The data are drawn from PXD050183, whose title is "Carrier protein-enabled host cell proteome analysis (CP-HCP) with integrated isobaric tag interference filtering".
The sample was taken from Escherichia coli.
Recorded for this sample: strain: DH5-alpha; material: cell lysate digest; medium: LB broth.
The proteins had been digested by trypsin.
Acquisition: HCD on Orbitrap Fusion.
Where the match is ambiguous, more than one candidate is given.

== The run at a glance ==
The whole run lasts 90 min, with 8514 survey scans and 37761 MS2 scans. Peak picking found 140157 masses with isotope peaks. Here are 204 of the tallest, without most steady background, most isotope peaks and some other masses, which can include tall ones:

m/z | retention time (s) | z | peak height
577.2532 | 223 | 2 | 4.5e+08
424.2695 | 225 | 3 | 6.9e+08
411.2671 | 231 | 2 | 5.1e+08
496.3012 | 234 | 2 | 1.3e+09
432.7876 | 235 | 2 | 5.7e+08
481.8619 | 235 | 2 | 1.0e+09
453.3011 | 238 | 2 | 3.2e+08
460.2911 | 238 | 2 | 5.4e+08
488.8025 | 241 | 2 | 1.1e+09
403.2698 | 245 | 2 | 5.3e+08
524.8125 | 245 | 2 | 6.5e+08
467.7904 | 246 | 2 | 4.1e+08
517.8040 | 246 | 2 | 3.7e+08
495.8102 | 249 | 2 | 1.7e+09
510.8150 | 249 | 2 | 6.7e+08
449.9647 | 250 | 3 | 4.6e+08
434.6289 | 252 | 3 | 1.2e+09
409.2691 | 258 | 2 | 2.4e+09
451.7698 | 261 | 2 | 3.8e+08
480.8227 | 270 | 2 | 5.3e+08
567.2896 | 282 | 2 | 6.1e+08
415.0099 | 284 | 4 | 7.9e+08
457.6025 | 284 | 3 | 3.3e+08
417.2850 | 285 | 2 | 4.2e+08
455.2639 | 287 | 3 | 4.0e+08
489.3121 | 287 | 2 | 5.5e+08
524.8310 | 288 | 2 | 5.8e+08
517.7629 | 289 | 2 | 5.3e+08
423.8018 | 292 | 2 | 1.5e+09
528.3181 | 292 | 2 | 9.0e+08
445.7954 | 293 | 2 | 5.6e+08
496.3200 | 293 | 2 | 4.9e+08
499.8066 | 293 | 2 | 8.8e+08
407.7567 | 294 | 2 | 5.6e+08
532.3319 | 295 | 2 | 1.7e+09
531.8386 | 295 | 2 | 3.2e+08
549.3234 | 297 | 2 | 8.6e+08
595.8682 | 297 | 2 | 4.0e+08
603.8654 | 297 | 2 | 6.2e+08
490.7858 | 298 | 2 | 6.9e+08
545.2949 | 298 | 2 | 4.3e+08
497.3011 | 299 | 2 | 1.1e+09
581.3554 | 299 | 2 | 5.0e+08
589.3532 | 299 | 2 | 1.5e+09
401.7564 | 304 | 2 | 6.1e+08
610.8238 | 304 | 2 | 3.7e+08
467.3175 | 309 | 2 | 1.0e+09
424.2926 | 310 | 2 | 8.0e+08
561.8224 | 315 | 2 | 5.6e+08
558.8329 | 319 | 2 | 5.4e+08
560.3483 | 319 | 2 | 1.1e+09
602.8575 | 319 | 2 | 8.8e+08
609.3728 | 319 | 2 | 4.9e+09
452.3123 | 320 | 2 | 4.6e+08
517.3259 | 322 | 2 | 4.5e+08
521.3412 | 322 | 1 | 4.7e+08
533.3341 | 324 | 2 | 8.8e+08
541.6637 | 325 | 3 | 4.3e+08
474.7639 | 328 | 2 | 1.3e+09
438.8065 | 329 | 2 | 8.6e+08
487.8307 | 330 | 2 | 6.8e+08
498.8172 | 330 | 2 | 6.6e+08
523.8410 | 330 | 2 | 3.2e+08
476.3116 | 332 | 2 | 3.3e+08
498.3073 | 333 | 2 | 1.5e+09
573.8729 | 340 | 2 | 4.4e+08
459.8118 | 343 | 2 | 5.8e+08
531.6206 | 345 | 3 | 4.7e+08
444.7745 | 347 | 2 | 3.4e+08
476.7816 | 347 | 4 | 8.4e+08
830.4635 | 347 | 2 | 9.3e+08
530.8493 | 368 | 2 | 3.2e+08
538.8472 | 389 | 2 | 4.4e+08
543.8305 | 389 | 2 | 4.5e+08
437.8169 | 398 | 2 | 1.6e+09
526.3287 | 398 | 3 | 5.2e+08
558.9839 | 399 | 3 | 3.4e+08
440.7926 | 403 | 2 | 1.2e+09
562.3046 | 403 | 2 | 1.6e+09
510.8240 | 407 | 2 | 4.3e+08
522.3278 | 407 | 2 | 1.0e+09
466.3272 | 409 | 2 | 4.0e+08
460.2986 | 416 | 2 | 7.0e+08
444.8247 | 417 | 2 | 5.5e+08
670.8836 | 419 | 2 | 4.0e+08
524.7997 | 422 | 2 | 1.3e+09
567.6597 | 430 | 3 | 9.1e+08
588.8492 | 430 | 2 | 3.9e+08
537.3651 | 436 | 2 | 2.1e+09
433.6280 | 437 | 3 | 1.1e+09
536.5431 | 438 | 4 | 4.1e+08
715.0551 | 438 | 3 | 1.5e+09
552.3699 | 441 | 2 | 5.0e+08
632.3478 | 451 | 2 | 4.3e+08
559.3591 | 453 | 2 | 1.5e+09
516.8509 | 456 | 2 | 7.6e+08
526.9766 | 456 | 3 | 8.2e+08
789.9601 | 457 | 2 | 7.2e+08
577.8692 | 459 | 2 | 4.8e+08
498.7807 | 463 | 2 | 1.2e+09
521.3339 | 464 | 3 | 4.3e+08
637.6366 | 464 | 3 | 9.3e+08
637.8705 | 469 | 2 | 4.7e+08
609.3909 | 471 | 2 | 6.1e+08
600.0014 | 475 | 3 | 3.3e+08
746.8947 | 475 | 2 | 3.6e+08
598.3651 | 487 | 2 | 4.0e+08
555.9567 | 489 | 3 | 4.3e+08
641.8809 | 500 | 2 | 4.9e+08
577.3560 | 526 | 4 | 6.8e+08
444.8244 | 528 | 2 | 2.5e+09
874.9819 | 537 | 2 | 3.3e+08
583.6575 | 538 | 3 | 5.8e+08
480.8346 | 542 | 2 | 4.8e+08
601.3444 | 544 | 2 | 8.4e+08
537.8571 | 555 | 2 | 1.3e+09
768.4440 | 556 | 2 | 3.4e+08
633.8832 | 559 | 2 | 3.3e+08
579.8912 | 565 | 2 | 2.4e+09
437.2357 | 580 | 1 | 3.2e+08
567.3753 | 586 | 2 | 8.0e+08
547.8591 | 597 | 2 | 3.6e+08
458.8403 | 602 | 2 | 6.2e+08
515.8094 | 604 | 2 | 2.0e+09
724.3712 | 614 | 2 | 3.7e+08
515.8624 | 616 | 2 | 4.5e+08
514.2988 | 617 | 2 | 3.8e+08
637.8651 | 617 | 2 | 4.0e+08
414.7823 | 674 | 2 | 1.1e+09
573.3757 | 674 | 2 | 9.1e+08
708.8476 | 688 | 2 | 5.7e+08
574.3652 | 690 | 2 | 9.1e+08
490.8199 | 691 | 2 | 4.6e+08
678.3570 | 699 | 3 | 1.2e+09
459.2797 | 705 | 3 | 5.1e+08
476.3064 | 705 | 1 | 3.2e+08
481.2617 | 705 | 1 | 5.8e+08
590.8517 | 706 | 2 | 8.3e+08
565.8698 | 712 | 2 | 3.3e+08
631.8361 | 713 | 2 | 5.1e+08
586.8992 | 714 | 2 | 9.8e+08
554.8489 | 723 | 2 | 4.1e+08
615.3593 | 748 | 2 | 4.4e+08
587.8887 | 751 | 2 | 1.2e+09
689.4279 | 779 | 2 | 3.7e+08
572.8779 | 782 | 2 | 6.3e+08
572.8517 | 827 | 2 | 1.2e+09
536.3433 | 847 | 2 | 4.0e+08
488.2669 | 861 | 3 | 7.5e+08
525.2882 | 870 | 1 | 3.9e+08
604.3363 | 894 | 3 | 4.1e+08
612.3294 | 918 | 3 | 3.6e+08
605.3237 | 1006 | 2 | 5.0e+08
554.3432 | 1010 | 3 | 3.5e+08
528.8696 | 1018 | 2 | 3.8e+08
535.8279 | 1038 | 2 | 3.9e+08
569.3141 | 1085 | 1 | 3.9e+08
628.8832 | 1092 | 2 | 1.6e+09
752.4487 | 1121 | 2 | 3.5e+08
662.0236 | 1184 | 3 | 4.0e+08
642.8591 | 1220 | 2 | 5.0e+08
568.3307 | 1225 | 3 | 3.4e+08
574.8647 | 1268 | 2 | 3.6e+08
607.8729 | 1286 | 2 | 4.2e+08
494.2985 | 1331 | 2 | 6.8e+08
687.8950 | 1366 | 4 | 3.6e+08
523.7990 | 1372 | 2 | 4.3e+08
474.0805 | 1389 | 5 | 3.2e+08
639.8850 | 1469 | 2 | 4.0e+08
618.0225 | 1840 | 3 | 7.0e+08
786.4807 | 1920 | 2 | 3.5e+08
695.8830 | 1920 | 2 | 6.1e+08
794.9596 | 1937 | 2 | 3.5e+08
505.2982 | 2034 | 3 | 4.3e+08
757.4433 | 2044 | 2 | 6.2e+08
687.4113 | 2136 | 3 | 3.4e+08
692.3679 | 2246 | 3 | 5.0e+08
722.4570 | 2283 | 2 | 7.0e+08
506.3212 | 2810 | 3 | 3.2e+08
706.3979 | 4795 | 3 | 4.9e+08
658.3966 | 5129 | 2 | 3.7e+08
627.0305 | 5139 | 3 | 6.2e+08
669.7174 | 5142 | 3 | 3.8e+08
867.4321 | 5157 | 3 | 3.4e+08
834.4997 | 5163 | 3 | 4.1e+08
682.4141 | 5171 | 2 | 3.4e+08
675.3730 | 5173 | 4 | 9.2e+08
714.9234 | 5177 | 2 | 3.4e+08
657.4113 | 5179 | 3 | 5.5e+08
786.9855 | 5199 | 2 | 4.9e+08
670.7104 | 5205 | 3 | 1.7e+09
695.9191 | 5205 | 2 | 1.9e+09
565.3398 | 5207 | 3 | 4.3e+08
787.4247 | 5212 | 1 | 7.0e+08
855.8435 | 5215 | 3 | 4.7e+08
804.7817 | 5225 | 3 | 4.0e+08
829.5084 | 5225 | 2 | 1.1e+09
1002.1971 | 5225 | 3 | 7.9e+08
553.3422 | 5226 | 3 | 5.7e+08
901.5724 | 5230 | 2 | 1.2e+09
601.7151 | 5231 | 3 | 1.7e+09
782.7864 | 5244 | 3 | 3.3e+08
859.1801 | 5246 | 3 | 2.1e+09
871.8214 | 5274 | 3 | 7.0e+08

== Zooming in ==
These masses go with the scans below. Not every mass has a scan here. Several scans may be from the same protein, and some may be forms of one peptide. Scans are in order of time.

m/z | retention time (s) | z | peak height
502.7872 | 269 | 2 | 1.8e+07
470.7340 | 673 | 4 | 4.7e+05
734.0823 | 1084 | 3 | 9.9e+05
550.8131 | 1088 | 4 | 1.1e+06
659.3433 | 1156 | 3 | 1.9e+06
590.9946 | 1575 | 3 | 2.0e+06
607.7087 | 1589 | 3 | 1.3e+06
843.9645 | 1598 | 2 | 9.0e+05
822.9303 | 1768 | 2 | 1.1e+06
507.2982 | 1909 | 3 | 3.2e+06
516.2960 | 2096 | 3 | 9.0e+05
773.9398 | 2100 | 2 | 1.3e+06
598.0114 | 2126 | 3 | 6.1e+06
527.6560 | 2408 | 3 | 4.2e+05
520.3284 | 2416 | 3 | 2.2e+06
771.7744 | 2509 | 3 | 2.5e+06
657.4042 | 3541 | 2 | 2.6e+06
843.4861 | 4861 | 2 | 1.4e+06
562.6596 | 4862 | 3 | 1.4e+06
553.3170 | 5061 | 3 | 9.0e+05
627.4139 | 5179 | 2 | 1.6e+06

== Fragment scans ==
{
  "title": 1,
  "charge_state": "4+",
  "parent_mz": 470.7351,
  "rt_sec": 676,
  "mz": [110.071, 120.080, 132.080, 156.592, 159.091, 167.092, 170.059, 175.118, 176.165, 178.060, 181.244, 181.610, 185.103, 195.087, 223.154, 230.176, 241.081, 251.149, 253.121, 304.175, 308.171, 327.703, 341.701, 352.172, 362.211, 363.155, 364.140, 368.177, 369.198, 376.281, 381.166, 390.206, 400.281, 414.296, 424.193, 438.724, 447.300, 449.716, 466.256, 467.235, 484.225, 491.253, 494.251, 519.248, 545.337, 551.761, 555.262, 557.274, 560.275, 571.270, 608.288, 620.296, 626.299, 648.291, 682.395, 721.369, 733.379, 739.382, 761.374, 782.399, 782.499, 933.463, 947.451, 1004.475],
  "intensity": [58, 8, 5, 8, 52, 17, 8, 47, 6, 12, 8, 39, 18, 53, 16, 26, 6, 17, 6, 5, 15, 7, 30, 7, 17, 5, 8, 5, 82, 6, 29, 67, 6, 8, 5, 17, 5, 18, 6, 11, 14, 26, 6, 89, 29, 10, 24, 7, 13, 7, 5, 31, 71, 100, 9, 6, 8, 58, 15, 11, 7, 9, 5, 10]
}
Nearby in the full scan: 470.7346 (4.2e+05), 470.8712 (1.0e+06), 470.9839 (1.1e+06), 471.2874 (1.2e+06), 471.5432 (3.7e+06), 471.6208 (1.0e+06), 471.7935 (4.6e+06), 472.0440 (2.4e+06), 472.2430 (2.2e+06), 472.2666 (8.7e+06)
Match: (tmt)-C(cam)EEIWGHLAADGHR, 99%
What each peak is:
110.071 immonium H
156.592 y(2)++
159.091 immonium W
167.092 int. GH-CO
175.118 y(1)
185.103 y(3)++
195.087 int. GH
223.154 int. HL-CO
251.149 int. HL
308.171 int. GHL
352.172 y(3)-NH3
369.198 y(3)
381.166 int. WGH
438.724 y(8)++
467.235 y(9)++
484.225 y(4)
491.253 a(2)
494.251 int. IWGH
519.248 b(2)
551.761 y(10)-NH3++
555.262 y(5)
560.275 y(10)++
571.270 b(7)++
608.288 y(6)-H2O
620.296 a(3)
626.299 y(6)
648.291 b(3)
721.369 y(7)-H2O
739.382 y(7)
761.374 b(4)
933.463 y(9)
947.451 b(5)
1004.475 b(6)

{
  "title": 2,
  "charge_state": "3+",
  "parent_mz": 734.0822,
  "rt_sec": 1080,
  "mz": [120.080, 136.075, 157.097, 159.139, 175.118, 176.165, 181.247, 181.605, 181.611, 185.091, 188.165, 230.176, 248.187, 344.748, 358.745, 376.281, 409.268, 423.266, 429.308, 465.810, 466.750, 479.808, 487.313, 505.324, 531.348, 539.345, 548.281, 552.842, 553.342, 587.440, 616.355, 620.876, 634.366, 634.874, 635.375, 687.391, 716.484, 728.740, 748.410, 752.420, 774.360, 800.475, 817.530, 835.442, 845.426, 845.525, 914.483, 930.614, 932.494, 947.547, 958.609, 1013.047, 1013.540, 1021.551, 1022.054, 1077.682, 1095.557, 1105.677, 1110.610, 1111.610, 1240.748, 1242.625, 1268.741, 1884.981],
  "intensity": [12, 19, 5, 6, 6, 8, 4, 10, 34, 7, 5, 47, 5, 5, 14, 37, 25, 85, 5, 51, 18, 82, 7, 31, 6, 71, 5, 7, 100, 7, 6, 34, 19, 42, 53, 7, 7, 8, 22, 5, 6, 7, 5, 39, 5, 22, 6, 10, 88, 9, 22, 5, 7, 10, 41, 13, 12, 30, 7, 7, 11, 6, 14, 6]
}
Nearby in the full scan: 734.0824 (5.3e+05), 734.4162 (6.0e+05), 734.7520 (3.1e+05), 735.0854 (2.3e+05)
Match: (tmt)-K(tmt)EELFYPSNEEK(tmt), 99%
What each peak is:
120.080 immonium F
136.075 immonium Y
358.745 b(2)++
376.281 y(1)
423.266 b(3)++
466.750 y(6)++
479.808 b(4)++
487.313 y(2)-H2O
505.324 y(2)
548.281 y(7)++
553.342 b(5)++
587.440 b(1)
616.355 y(3)-H2O
634.366 y(3)
634.874 b(6)++
635.375 b(6)++ 13C
716.484 b(2)
748.410 y(4)
817.530 a(3)
835.442 y(5)
845.525 b(3)
914.483 y(6)-H2O
930.614 a(4)
932.494 y(6)
958.609 b(4)
1077.682 a(5)
1095.557 y(7)
1105.677 b(5)
1240.748 a(6)
1242.625 y(8)
1268.741 b(6)

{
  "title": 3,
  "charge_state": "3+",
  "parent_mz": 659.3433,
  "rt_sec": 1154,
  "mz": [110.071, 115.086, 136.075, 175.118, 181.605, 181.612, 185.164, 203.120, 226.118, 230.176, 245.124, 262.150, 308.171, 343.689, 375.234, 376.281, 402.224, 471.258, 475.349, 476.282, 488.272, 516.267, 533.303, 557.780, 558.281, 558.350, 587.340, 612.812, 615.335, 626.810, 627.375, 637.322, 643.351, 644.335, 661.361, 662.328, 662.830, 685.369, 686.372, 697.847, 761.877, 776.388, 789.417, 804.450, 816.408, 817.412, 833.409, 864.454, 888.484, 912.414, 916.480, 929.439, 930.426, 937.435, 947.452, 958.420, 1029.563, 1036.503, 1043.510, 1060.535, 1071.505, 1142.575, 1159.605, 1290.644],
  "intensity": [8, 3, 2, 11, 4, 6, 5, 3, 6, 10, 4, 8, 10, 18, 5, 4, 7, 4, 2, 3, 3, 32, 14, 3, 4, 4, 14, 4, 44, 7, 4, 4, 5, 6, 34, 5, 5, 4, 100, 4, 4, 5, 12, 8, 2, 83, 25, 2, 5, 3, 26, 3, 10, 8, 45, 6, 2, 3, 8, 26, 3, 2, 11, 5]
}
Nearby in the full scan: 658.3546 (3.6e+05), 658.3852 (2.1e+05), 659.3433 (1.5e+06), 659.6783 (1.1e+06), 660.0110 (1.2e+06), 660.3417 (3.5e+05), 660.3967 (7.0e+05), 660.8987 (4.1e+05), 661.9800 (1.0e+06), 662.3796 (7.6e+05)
Match: (tmt)-GDNVAMVINGDQGTISR, 99%
What each peak is:
175.118 y(1)
245.124 y(2)-NH3
262.150 y(2)
375.234 y(3)
476.282 y(4)
533.303 y(5)
615.335 b(4)
643.351 y(6)-H2O
644.335 y(6)-NH3
661.361 y(6)
686.372 b(5)
776.388 y(7)
817.412 b(6)
833.409 y(8)
888.484 a(7)
916.480 b(7)
929.439 y(9)-H2O
930.426 y(9)-NH3
947.452 y(9)
1029.563 b(8)
1043.510 y(10)-NH3
1060.535 y(10)
1142.575 y(11)-NH3
1159.605 y(11)
1290.644 y(12)

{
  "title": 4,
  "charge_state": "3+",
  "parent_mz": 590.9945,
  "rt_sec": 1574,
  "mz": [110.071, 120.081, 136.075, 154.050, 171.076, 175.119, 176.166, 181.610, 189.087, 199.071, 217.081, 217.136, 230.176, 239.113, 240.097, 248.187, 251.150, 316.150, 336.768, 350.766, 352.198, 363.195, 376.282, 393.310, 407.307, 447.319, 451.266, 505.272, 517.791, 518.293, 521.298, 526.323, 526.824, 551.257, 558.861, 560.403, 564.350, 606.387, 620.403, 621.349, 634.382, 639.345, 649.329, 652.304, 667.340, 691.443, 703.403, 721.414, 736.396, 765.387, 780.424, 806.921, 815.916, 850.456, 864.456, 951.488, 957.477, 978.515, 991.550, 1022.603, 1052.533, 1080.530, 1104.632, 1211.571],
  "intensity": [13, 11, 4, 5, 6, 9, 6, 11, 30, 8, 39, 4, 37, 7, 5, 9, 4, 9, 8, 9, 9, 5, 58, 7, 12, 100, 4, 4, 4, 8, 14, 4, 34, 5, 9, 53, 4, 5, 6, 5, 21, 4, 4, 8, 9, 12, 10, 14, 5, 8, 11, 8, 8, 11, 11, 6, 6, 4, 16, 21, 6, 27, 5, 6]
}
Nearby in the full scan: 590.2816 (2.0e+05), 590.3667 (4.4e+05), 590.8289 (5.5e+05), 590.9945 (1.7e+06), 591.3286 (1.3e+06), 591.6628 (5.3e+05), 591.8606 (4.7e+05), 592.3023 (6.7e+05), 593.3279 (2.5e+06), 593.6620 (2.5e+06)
Match: SEVLTHIGNEMLAK(tmt), 99%
What each peak is:
110.071 immonium H
189.087 a(2)
199.071 b(2)-H2O
217.081 b(2)
239.113 int. TH
251.150 int. HI
316.150 b(3)
352.198 int. LTH
376.282 y(1)
447.319 y(2)
451.266 int. VLTH
560.403 y(3)
621.349 y(9)++
639.345 a(6)
649.329 b(6)-H2O
667.340 b(6)
691.443 y(4)
780.424 b(7)
951.488 b(9)
991.550 y(7)
1052.533 a(10)
1080.530 b(10)
1104.632 y(8)
1211.571 b(11)

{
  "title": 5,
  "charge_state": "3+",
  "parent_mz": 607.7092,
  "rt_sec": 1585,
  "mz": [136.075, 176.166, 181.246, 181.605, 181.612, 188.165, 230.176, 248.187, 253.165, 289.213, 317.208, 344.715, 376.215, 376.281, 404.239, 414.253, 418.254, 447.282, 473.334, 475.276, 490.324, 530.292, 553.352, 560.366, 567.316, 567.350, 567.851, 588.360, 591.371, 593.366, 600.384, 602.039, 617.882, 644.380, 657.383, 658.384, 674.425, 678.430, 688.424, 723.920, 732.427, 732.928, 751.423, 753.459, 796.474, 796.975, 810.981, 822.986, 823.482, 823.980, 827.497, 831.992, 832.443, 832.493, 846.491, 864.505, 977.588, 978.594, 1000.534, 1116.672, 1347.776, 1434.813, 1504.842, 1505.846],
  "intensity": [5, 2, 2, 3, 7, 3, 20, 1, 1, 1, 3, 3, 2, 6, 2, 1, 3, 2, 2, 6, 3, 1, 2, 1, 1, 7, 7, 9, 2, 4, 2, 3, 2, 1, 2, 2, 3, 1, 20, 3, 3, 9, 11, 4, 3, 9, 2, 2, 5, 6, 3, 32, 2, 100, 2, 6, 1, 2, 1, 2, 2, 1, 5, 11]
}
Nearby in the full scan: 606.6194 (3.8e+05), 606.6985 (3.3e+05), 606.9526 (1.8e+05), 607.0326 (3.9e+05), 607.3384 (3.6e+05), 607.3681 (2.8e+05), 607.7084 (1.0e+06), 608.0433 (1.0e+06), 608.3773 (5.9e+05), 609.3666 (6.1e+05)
Match: (tmt)-SSAIYLLRPTNK(tmt), 99%
What each peak is:
136.075 immonium Y
289.213 a(1)
317.208 b(1)
344.715 y(4)++
376.281 y(1)
404.239 b(2)
414.253 y(5)-NH3++
447.282 a(3)
475.276 b(3)
490.324 y(2)
560.366 a(4)
567.350 b(8)++
567.851 b(8)++ 13C
588.360 b(4)
591.371 y(3)
602.039 prec-NH3+++
657.383 b(10)-H2O++
688.424 y(4)
751.423 b(5)
827.497 y(5)-NH3
846.491 b(6)-H2O
864.505 b(6)
977.588 b(7)
1116.672 b(8)-NH3

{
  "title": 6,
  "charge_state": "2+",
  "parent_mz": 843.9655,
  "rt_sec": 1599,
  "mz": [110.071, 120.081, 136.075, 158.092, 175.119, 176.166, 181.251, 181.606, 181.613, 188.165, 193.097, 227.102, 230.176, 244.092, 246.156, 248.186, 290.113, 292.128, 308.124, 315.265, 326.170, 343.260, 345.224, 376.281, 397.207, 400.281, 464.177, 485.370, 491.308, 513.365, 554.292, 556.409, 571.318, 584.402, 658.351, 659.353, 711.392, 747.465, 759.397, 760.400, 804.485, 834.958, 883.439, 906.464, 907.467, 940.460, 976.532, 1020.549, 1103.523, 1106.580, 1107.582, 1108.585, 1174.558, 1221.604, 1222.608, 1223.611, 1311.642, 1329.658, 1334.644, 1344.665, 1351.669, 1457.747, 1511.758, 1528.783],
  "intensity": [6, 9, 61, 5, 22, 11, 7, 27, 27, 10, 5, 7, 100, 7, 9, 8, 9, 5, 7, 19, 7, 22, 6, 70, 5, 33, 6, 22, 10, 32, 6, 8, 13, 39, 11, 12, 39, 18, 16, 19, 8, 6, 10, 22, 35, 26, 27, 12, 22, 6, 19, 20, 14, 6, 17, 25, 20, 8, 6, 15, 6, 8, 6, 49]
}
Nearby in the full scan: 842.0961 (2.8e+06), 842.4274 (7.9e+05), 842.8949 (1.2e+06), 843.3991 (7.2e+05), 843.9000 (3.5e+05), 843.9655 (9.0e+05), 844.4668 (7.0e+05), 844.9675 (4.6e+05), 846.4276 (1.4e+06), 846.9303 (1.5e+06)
Match: (tmt)-LGLAYGGDGYDK(tmt), 99%
What each peak is:
136.075 immonium Y
292.128 int. AYG
315.265 a(1)
343.260 b(1)
376.281 y(1)
400.281 b(2)
485.370 a(3)
491.308 y(2)
513.365 b(3)
556.409 a(4)
584.402 b(4)
711.392 y(4)
747.465 b(5)
804.485 b(6)
834.958 prec-H2O++
883.439 y(6)
940.460 y(7)
976.532 b(8)
1103.523 y(8)
1174.558 y(9)
1311.642 b(11)
1344.665 y(11)

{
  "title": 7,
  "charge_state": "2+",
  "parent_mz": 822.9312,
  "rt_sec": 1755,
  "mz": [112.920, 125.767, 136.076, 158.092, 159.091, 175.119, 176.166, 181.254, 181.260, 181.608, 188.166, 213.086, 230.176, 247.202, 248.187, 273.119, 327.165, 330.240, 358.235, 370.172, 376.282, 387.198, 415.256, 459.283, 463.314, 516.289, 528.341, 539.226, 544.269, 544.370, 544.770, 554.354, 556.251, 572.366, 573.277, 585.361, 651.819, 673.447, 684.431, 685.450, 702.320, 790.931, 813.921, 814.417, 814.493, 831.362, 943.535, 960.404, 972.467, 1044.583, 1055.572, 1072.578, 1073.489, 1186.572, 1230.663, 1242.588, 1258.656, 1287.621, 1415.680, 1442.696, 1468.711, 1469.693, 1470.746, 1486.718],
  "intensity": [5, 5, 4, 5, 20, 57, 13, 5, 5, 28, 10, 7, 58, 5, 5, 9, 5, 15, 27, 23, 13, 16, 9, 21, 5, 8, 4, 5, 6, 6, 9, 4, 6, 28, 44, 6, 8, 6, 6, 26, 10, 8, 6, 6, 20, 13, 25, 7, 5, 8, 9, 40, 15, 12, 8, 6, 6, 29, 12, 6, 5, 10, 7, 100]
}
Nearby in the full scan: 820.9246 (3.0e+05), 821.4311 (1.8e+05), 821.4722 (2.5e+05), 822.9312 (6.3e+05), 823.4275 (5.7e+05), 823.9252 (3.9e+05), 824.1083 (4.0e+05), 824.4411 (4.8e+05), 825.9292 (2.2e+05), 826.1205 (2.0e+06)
Match: (tmt)-QTLIEEEWPDR, 99%
What each peak is:
158.092 y(1)-NH3
159.091 immonium W
175.119 y(1)
213.086 int. PD
273.119 y(2)-NH3
330.240 a(1)
358.235 b(1)
370.172 y(3)-NH3
387.198 y(3)
459.283 b(2)
544.370 a(3)
554.354 b(3)-H2O
556.251 y(4)-NH3
572.366 b(3)
573.277 y(4)
685.450 b(4)
702.320 y(5)
813.921 prec-H2O++
814.417 prec-NH3++
814.493 b(5)
831.362 y(6)
943.535 b(6)
960.404 y(7)
1044.583 a(7)
1072.578 b(7)
1073.489 y(8)
1186.572 y(9)
1230.663 a(8)
1258.656 b(8)
1287.621 y(10)
1470.746 b(10)

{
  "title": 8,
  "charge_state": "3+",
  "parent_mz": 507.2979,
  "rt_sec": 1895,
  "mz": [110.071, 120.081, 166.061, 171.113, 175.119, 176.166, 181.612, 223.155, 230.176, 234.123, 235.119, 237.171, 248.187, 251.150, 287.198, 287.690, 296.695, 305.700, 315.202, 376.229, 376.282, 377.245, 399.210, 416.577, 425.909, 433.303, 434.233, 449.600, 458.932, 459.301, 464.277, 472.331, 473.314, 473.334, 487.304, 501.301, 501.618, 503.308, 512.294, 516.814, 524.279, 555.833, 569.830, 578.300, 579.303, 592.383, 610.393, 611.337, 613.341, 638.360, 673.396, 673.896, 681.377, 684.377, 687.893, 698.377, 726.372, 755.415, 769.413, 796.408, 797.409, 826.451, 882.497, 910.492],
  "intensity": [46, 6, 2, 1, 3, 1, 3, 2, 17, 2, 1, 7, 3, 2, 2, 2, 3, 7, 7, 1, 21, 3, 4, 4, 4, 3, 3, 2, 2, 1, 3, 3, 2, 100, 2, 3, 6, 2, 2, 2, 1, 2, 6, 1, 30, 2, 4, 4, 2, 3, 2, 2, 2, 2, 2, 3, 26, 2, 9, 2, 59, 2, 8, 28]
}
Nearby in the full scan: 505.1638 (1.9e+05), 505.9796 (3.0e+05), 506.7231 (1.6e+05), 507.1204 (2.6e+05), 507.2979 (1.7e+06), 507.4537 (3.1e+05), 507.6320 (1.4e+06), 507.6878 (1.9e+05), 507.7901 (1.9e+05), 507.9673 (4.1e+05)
Match: (tmt)-FSDFALHPK(tmt), 99%
What each peak is:
110.071 immonium H
120.081 immonium F
237.171 y(2)++
305.700 y(3)++
376.282 y(1)
377.245 b(1)
464.277 b(2)
473.334 y(2)
501.301 prec-H2O+++
501.618 prec-NH3+++
524.279 b(7)++
579.303 b(3)
592.383 y(3)-H2O
610.393 y(3)
698.377 a(4)
726.372 b(4)
769.413 a(5)
797.409 b(5)
882.497 a(6)
910.492 b(6)

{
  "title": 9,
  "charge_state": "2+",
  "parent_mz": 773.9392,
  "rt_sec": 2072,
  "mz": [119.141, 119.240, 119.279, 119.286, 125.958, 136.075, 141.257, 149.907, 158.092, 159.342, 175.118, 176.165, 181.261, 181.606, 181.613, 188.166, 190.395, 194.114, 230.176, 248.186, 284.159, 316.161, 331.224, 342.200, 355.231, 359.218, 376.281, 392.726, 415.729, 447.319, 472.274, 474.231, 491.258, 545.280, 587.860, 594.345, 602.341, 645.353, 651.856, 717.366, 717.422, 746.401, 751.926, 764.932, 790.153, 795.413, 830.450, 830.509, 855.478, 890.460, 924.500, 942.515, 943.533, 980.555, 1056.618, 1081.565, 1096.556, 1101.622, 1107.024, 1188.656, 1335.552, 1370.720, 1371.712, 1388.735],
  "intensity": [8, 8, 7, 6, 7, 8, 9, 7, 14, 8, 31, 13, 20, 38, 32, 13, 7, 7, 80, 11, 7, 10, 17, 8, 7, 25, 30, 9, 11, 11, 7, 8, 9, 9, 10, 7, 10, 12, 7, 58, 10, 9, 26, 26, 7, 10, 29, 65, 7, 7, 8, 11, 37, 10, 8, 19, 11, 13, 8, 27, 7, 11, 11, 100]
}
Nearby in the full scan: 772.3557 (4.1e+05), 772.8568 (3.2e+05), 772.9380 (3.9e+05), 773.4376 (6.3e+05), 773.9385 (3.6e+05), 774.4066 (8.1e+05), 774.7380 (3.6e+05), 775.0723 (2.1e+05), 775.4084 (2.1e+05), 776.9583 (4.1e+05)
Match: (tmt)-ESGVDILIGTTGR, 99%
What each peak is:
158.092 y(1)-NH3
175.118 y(1)
316.161 y(3)-NH3
331.224 a(1)
342.200 int. DIL
359.218 b(1)
474.231 y(5)-NH3
491.258 y(5)
602.341 b(4)
717.366 b(5)
717.422 y(7)
764.932 prec-H2O++
830.450 b(6)
830.509 y(8)
943.533 b(7)
1056.618 b(8)
1101.622 y(11)
1188.656 y(12)

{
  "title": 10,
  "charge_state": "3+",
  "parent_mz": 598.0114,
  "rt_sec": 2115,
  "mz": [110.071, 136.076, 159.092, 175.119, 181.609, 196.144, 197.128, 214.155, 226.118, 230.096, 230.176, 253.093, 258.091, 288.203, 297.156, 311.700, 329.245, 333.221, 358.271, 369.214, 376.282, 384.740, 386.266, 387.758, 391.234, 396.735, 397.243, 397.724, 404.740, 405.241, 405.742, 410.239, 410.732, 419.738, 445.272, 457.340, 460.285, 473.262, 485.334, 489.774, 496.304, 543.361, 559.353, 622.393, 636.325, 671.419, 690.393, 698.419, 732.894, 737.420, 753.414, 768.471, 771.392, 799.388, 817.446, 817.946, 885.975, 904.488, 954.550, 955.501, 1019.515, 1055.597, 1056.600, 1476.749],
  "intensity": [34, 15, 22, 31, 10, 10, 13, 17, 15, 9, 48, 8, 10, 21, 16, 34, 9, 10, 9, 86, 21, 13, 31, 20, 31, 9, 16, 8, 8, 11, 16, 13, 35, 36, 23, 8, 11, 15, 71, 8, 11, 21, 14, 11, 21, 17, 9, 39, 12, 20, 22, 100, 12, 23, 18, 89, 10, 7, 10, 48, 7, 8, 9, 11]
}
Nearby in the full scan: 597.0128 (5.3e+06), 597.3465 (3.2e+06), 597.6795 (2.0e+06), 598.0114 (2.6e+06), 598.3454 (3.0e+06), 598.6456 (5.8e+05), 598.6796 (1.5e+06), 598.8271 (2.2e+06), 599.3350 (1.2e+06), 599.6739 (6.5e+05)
Match: (tmt)-GVVHDTWPQALIAR, 99%
What each peak is:
110.071 immonium H
159.092 immonium W
175.119 y(1)
226.118 int. PQ
253.093 int. HD
297.156 int. PQA
311.700 b(4)++
369.214 b(5)++
384.740 y(7)++
386.266 b(2)
410.239 int. PQAL
410.732 b(6)-H2O++
419.738 b(6)++
457.340 a(3)
485.334 b(3)
543.361 y(5)
622.393 b(4)
671.419 y(6)
737.420 b(5)
753.414 y(13)++
768.471 y(7)
954.550 y(8)
1055.597 y(9)
1056.600 y(9) 13C

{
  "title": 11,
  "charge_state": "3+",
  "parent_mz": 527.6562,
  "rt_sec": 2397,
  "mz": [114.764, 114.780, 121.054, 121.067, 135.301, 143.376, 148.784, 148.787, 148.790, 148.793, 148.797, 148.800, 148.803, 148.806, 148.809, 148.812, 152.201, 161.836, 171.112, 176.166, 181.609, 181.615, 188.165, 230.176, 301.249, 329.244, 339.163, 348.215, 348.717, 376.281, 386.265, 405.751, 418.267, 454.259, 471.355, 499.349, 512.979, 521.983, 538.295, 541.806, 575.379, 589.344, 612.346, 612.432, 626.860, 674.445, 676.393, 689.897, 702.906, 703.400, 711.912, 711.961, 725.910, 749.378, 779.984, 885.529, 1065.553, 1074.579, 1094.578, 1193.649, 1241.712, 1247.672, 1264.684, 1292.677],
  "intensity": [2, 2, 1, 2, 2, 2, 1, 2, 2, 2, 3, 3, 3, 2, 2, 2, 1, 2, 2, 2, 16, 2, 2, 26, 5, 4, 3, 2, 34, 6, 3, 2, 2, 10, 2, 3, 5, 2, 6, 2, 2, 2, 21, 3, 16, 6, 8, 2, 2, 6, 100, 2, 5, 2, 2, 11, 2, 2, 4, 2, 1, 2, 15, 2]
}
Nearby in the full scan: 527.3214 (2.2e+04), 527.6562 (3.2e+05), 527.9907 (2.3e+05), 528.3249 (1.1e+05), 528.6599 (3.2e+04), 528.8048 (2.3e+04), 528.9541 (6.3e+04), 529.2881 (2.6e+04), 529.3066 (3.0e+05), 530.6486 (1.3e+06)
Match: (tmt)-VGLLTGDVAQK(tmt) plus a sodium ion in place of a proton (+21.982 Da), site not determined, 40% / something unlisted, 60%
What each peak is:
301.249 a(1)
329.244 b(1)
376.281 y(1)
386.265 b(2)
471.355 a(3)
499.349 b(3)
521.983 prec-NH3+++
541.806 y(8)++
575.379 y(3)
589.344 y(9)-H2O++
612.432 b(4)
626.860 y(10)++
674.445 y(4)

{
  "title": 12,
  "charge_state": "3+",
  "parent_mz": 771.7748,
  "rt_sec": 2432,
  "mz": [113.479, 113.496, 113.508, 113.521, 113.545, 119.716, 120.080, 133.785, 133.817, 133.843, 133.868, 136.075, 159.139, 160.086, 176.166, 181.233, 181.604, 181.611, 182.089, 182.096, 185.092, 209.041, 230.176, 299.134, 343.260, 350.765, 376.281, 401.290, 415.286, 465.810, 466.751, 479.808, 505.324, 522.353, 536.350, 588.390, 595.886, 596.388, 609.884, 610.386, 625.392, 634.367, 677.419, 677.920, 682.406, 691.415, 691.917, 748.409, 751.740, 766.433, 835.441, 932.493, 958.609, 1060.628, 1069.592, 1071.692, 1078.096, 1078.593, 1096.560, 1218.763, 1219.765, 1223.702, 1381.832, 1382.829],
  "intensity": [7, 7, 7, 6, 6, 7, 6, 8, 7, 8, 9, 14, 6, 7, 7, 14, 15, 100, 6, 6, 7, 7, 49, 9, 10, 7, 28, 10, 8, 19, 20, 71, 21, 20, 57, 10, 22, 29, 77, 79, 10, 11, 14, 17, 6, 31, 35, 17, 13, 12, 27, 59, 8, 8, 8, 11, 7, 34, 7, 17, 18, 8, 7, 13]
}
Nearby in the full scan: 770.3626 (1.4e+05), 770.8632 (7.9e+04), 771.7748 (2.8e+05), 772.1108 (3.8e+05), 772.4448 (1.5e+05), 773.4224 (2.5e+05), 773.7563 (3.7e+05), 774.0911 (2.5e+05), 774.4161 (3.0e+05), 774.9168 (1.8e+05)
Compared with scan 2, the neutral mass is about 113.08 Da heavier. Shared peaks include scan 2's y(1), y(2), y(3), y(4), y(5), y(6) and y(6)++. Moved by the same mass, divided by the ion's charge: that scan's b(2)++ to 415.286 (b(3)++ here), b(3) to 958.609 (b(4) here), b(3)++ to 479.808 (b(4)++ here), b(4) to 1071.692 (b(5) here), b(4)++ to 536.350 (b(5)++ here).
Match: (tmt)-IK(tmt)EELFYPSNEEK(tmt), 99%
What each peak is:
120.080 immonium F
136.075 immonium Y
343.260 b(1)
350.765 b(2)++
376.281 y(1)
415.286 b(3)++
466.751 y(6)++
479.808 b(4)++
505.324 y(2)
536.350 b(5)++
609.884 b(6)++
610.386 b(6)++ 13C
634.367 y(3)
682.406 b(7)-H2O++
691.415 b(7)++
691.917 b(7)++ 13C
748.409 y(4)
835.441 y(5)
932.493 y(6)
958.609 b(4)
1071.692 b(5)
1218.763 b(6)
1219.765 b(6) 13C
1381.832 b(7)

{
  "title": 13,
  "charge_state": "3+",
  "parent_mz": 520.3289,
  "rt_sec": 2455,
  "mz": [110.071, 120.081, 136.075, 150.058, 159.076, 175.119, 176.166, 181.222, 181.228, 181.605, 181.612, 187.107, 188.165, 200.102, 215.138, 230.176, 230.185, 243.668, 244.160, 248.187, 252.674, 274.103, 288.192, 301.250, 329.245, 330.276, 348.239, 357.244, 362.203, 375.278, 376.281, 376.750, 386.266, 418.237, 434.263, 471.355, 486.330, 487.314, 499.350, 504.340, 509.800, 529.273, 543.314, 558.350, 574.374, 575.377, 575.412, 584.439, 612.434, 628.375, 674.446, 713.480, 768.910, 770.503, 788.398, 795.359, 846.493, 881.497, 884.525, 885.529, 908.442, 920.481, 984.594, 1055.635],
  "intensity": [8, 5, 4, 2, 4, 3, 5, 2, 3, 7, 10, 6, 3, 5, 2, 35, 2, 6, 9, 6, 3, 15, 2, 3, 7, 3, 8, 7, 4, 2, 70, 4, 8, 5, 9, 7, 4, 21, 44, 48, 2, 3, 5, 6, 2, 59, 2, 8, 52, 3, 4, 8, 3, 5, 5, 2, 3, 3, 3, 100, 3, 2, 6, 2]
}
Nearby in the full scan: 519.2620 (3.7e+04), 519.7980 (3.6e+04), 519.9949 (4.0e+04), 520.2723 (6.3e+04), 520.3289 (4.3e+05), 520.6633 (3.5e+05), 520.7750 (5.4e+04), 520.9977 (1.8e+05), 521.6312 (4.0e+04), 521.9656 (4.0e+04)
Match: (tmt)-VGLLTGDVAQK(tmt), 99%
What each peak is:
159.076 int. TG
244.160 y(2)-NH3++
252.674 y(2)++
288.192 y(3)++
301.250 a(1)
329.245 b(1)
376.281 y(1)
386.266 b(2)
471.355 a(3)
486.330 y(2)-H2O
487.314 y(2)-NH3
499.350 b(3)
504.340 y(2)
558.350 y(3)-NH3
575.377 y(3)
584.439 a(4)
612.434 b(4)
674.446 y(4)
713.480 b(5)
770.503 b(6)
846.493 y(6)
885.529 b(7)
984.594 b(8)
1055.635 b(9)

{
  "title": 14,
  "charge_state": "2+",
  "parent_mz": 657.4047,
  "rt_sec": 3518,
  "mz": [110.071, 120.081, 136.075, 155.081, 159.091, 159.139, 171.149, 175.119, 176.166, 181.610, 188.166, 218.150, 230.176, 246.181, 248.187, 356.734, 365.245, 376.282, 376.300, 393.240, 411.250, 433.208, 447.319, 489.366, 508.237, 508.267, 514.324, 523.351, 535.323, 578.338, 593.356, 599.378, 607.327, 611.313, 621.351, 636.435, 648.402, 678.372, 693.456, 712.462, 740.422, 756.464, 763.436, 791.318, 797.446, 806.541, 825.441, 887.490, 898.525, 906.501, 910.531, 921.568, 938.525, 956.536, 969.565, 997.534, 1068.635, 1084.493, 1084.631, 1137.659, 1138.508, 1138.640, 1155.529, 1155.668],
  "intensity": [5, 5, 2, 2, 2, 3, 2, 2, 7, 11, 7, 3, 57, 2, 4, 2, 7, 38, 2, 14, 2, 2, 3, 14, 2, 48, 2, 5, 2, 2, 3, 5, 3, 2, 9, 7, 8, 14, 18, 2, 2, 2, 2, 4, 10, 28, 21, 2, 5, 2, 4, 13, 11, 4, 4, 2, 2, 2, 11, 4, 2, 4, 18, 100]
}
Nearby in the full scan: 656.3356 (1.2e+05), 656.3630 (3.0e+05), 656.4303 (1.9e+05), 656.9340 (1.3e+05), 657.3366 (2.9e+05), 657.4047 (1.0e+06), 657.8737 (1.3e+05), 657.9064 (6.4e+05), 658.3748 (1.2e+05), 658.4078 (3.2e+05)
Match: (tmt)-YDLGFIK(tmt), 99%
What each peak is:
120.081 immonium F
136.075 immonium Y
365.245 a(1)
376.282 y(1)
393.240 b(1)
489.366 y(2)
508.267 b(2)
593.356 a(3)
621.351 b(3)
636.435 y(3)
648.402 prec-H2O++
678.372 b(4)
693.456 y(4)
797.446 a(5)
806.541 y(5)
825.441 b(5)
910.531 a(6)
921.568 y(6)
938.525 b(6)

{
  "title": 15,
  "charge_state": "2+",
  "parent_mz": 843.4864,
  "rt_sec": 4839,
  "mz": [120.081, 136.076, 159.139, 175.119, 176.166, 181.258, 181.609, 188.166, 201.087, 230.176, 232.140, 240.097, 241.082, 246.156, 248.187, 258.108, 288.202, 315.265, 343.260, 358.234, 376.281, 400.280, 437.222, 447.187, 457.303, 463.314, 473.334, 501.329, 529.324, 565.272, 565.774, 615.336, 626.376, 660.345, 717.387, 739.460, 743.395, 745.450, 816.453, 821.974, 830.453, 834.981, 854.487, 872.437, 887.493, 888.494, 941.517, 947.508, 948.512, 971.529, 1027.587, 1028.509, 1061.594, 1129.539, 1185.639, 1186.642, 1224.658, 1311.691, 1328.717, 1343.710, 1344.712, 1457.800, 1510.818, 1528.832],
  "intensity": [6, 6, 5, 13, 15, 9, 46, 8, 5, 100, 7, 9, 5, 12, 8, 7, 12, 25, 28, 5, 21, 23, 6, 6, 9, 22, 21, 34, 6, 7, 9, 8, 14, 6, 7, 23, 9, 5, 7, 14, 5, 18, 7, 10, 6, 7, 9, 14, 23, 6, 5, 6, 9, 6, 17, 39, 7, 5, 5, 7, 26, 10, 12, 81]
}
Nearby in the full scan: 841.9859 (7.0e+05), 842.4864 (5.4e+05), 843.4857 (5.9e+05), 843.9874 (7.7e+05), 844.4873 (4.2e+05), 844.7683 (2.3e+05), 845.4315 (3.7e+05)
Match: (tmt)-IGTPFSDLYSK(tmt), 99%
What each peak is:
120.081 immonium F
136.076 immonium Y
315.265 a(1)
343.260 b(1)
376.281 y(1)
400.280 b(2)
447.187 int. PFSD
463.314 y(2)
473.334 a(3)
501.329 b(3)
626.376 y(3)
739.460 y(4)
745.450 b(5)
834.981 prec-NH3++
854.487 y(5)
941.517 y(6)
947.508 b(7)
1185.639 y(8)
1343.710 y(10)

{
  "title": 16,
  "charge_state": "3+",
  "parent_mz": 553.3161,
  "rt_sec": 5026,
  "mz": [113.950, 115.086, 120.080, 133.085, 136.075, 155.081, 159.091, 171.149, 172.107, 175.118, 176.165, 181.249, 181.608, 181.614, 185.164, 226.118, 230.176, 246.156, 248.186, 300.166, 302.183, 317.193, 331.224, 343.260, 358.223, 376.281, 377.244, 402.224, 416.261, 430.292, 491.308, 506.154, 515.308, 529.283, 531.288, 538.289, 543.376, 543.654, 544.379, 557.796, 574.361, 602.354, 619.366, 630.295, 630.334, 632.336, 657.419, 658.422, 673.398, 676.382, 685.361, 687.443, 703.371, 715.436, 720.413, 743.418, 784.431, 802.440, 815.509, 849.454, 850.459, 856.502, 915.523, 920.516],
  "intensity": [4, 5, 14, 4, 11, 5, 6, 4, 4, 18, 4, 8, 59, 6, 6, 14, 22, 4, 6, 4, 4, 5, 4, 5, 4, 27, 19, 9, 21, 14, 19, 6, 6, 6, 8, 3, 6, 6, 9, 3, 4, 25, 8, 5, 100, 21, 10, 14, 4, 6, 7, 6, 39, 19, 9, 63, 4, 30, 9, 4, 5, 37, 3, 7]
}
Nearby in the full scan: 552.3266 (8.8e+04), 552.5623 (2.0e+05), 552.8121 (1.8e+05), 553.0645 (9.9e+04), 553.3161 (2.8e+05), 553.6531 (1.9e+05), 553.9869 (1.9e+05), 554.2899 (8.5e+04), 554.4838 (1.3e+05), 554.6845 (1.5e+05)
Match: (tmt)-GDLDILVATDVAAR, 99%
What each peak is:
175.118 y(1)
246.156 y(2)
300.166 y(3)-NH3
317.193 y(3)
416.261 y(4)
515.308 b(3)
531.288 y(5)
630.334 b(4)
632.336 y(6)
685.361 y(7)-H2O
703.371 y(7)
743.418 b(5)
784.431 y(8)-H2O
802.440 y(8)
856.502 b(6)
915.523 y(9)

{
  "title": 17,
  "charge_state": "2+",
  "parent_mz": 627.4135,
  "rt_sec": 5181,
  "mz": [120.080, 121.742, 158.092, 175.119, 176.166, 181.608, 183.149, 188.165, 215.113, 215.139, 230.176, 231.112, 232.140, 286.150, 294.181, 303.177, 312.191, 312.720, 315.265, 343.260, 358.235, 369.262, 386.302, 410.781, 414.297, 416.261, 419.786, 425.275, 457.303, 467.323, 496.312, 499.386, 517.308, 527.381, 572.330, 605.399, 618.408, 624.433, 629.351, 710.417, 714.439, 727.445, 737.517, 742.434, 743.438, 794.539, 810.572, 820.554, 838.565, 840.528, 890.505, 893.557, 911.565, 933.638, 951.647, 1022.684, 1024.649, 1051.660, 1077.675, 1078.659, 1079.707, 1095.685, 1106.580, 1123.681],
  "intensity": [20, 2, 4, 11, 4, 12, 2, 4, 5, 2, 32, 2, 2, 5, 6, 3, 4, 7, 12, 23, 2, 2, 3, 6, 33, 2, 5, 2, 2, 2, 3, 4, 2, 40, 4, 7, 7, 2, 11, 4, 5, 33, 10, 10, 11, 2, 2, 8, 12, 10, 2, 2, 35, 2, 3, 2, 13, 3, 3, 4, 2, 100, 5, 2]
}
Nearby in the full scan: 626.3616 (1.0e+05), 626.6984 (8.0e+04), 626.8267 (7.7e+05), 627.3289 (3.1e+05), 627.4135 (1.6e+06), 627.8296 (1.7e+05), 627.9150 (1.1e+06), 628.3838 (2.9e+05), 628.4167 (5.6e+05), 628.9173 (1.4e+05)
Match: (tmt)-LALPLTLAGR, 99%
What each peak is:
158.092 y(1)-NH3
175.119 y(1)
215.113 y(2)-NH3
215.139 int. LT
232.140 y(2)
286.150 y(3)-NH3
294.181 int. PLT-H2O
303.177 y(3)
312.191 int. PLT
315.265 a(1)
343.260 b(1)
386.302 a(2)
414.297 b(2)
416.261 y(4)
425.275 int. LPLT
496.312 int. PLTLA
499.386 a(3)
517.308 y(5)
527.381 b(3)
618.408 prec-H2O++
624.433 b(4)
710.417 y(7)-NH3
727.445 y(7)
737.517 b(5)
810.572 a(6)
820.554 b(6)-H2O
838.565 b(6)
840.528 y(8)
893.557 y(9)-H2O
911.565 y(9)
933.638 b(7)-H2O
951.647 b(7)
1022.684 b(8)
1079.707 b(9)

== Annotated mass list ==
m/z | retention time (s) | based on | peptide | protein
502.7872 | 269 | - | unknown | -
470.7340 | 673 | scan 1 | (tmt)-C(cam)EEIWGHLAADGHR | rhlB
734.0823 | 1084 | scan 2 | (tmt)-K(tmt)EELFYPSNEEK(tmt) | rhlB
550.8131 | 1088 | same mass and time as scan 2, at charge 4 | (tmt)-K(tmt)EELFYPSNEEK(tmt) | rhlB
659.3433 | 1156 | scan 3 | (tmt)-GDNVAMVINGDQGTISR | yfeY
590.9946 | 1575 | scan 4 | SEVLTHIGNEMLAK(tmt) | gatA
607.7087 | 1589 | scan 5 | (tmt)-SSAIYLLRPTNK(tmt) | gatA
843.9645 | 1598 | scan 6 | (tmt)-LGLAYGGDGYDK(tmt) | rhlB
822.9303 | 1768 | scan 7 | (tmt)-QTLIEEEWPDR | rhlB
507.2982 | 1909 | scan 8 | (tmt)-FSDFALHPK(tmt) | rhlB
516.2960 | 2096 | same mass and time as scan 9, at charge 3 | (tmt)-ESGVDILIGTTGR | rhlB
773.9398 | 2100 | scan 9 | (tmt)-ESGVDILIGTTGR | rhlB
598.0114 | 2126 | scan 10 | (tmt)-GVVHDTWPQALIAR | gatA
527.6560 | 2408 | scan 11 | (tmt)-VGLLTGDVAQK(tmt) with a sodium ion in place of a proton (+21.982 Da) (unlocalised) (only a guess) | rhlB, if the peptide is right
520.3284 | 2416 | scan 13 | (tmt)-VGLLTGDVAQK(tmt) | rhlB
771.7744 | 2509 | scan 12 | (tmt)-IK(tmt)EELFYPSNEEK(tmt) | rhlB
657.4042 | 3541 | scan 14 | (tmt)-YDLGFIK(tmt) | rhlB
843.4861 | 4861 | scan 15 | (tmt)-IGTPFSDLYSK(tmt) | yfeY
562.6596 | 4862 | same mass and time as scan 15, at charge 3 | (tmt)-IGTPFSDLYSK(tmt) | yfeY
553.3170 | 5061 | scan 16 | (tmt)-GDLDILVATDVAAR | rhlB
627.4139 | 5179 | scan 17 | (tmt)-LALPLTLAGR | rhlB

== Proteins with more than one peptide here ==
- Scans 1, 2, 6, 7, 8, 9, 12, 13, 14, 16 and 17: 11 peptides of ATP-dependent RNA helicase RhlB (rhlB, Q8XAT4). These scans cover residues 11-19, 38-47, 115-126, 132-144, 171-177, 231-243, 248-258, 269-293 and 305-318 of its 421 residues. Scan 11 may belong here too.
- Scans 3 and 15: 2 peptides of Uncharacterized protein YfeY (yfeY, P76537). These scans cover residues 90-106 and 122-132 of its 191 residues.
- Scans 4, 5 and 10: 3 peptides of PTS system galactitol-specific EIIA component (gatA, P69814). These scans cover residues 16-43 and 70-81 of its 150 residues.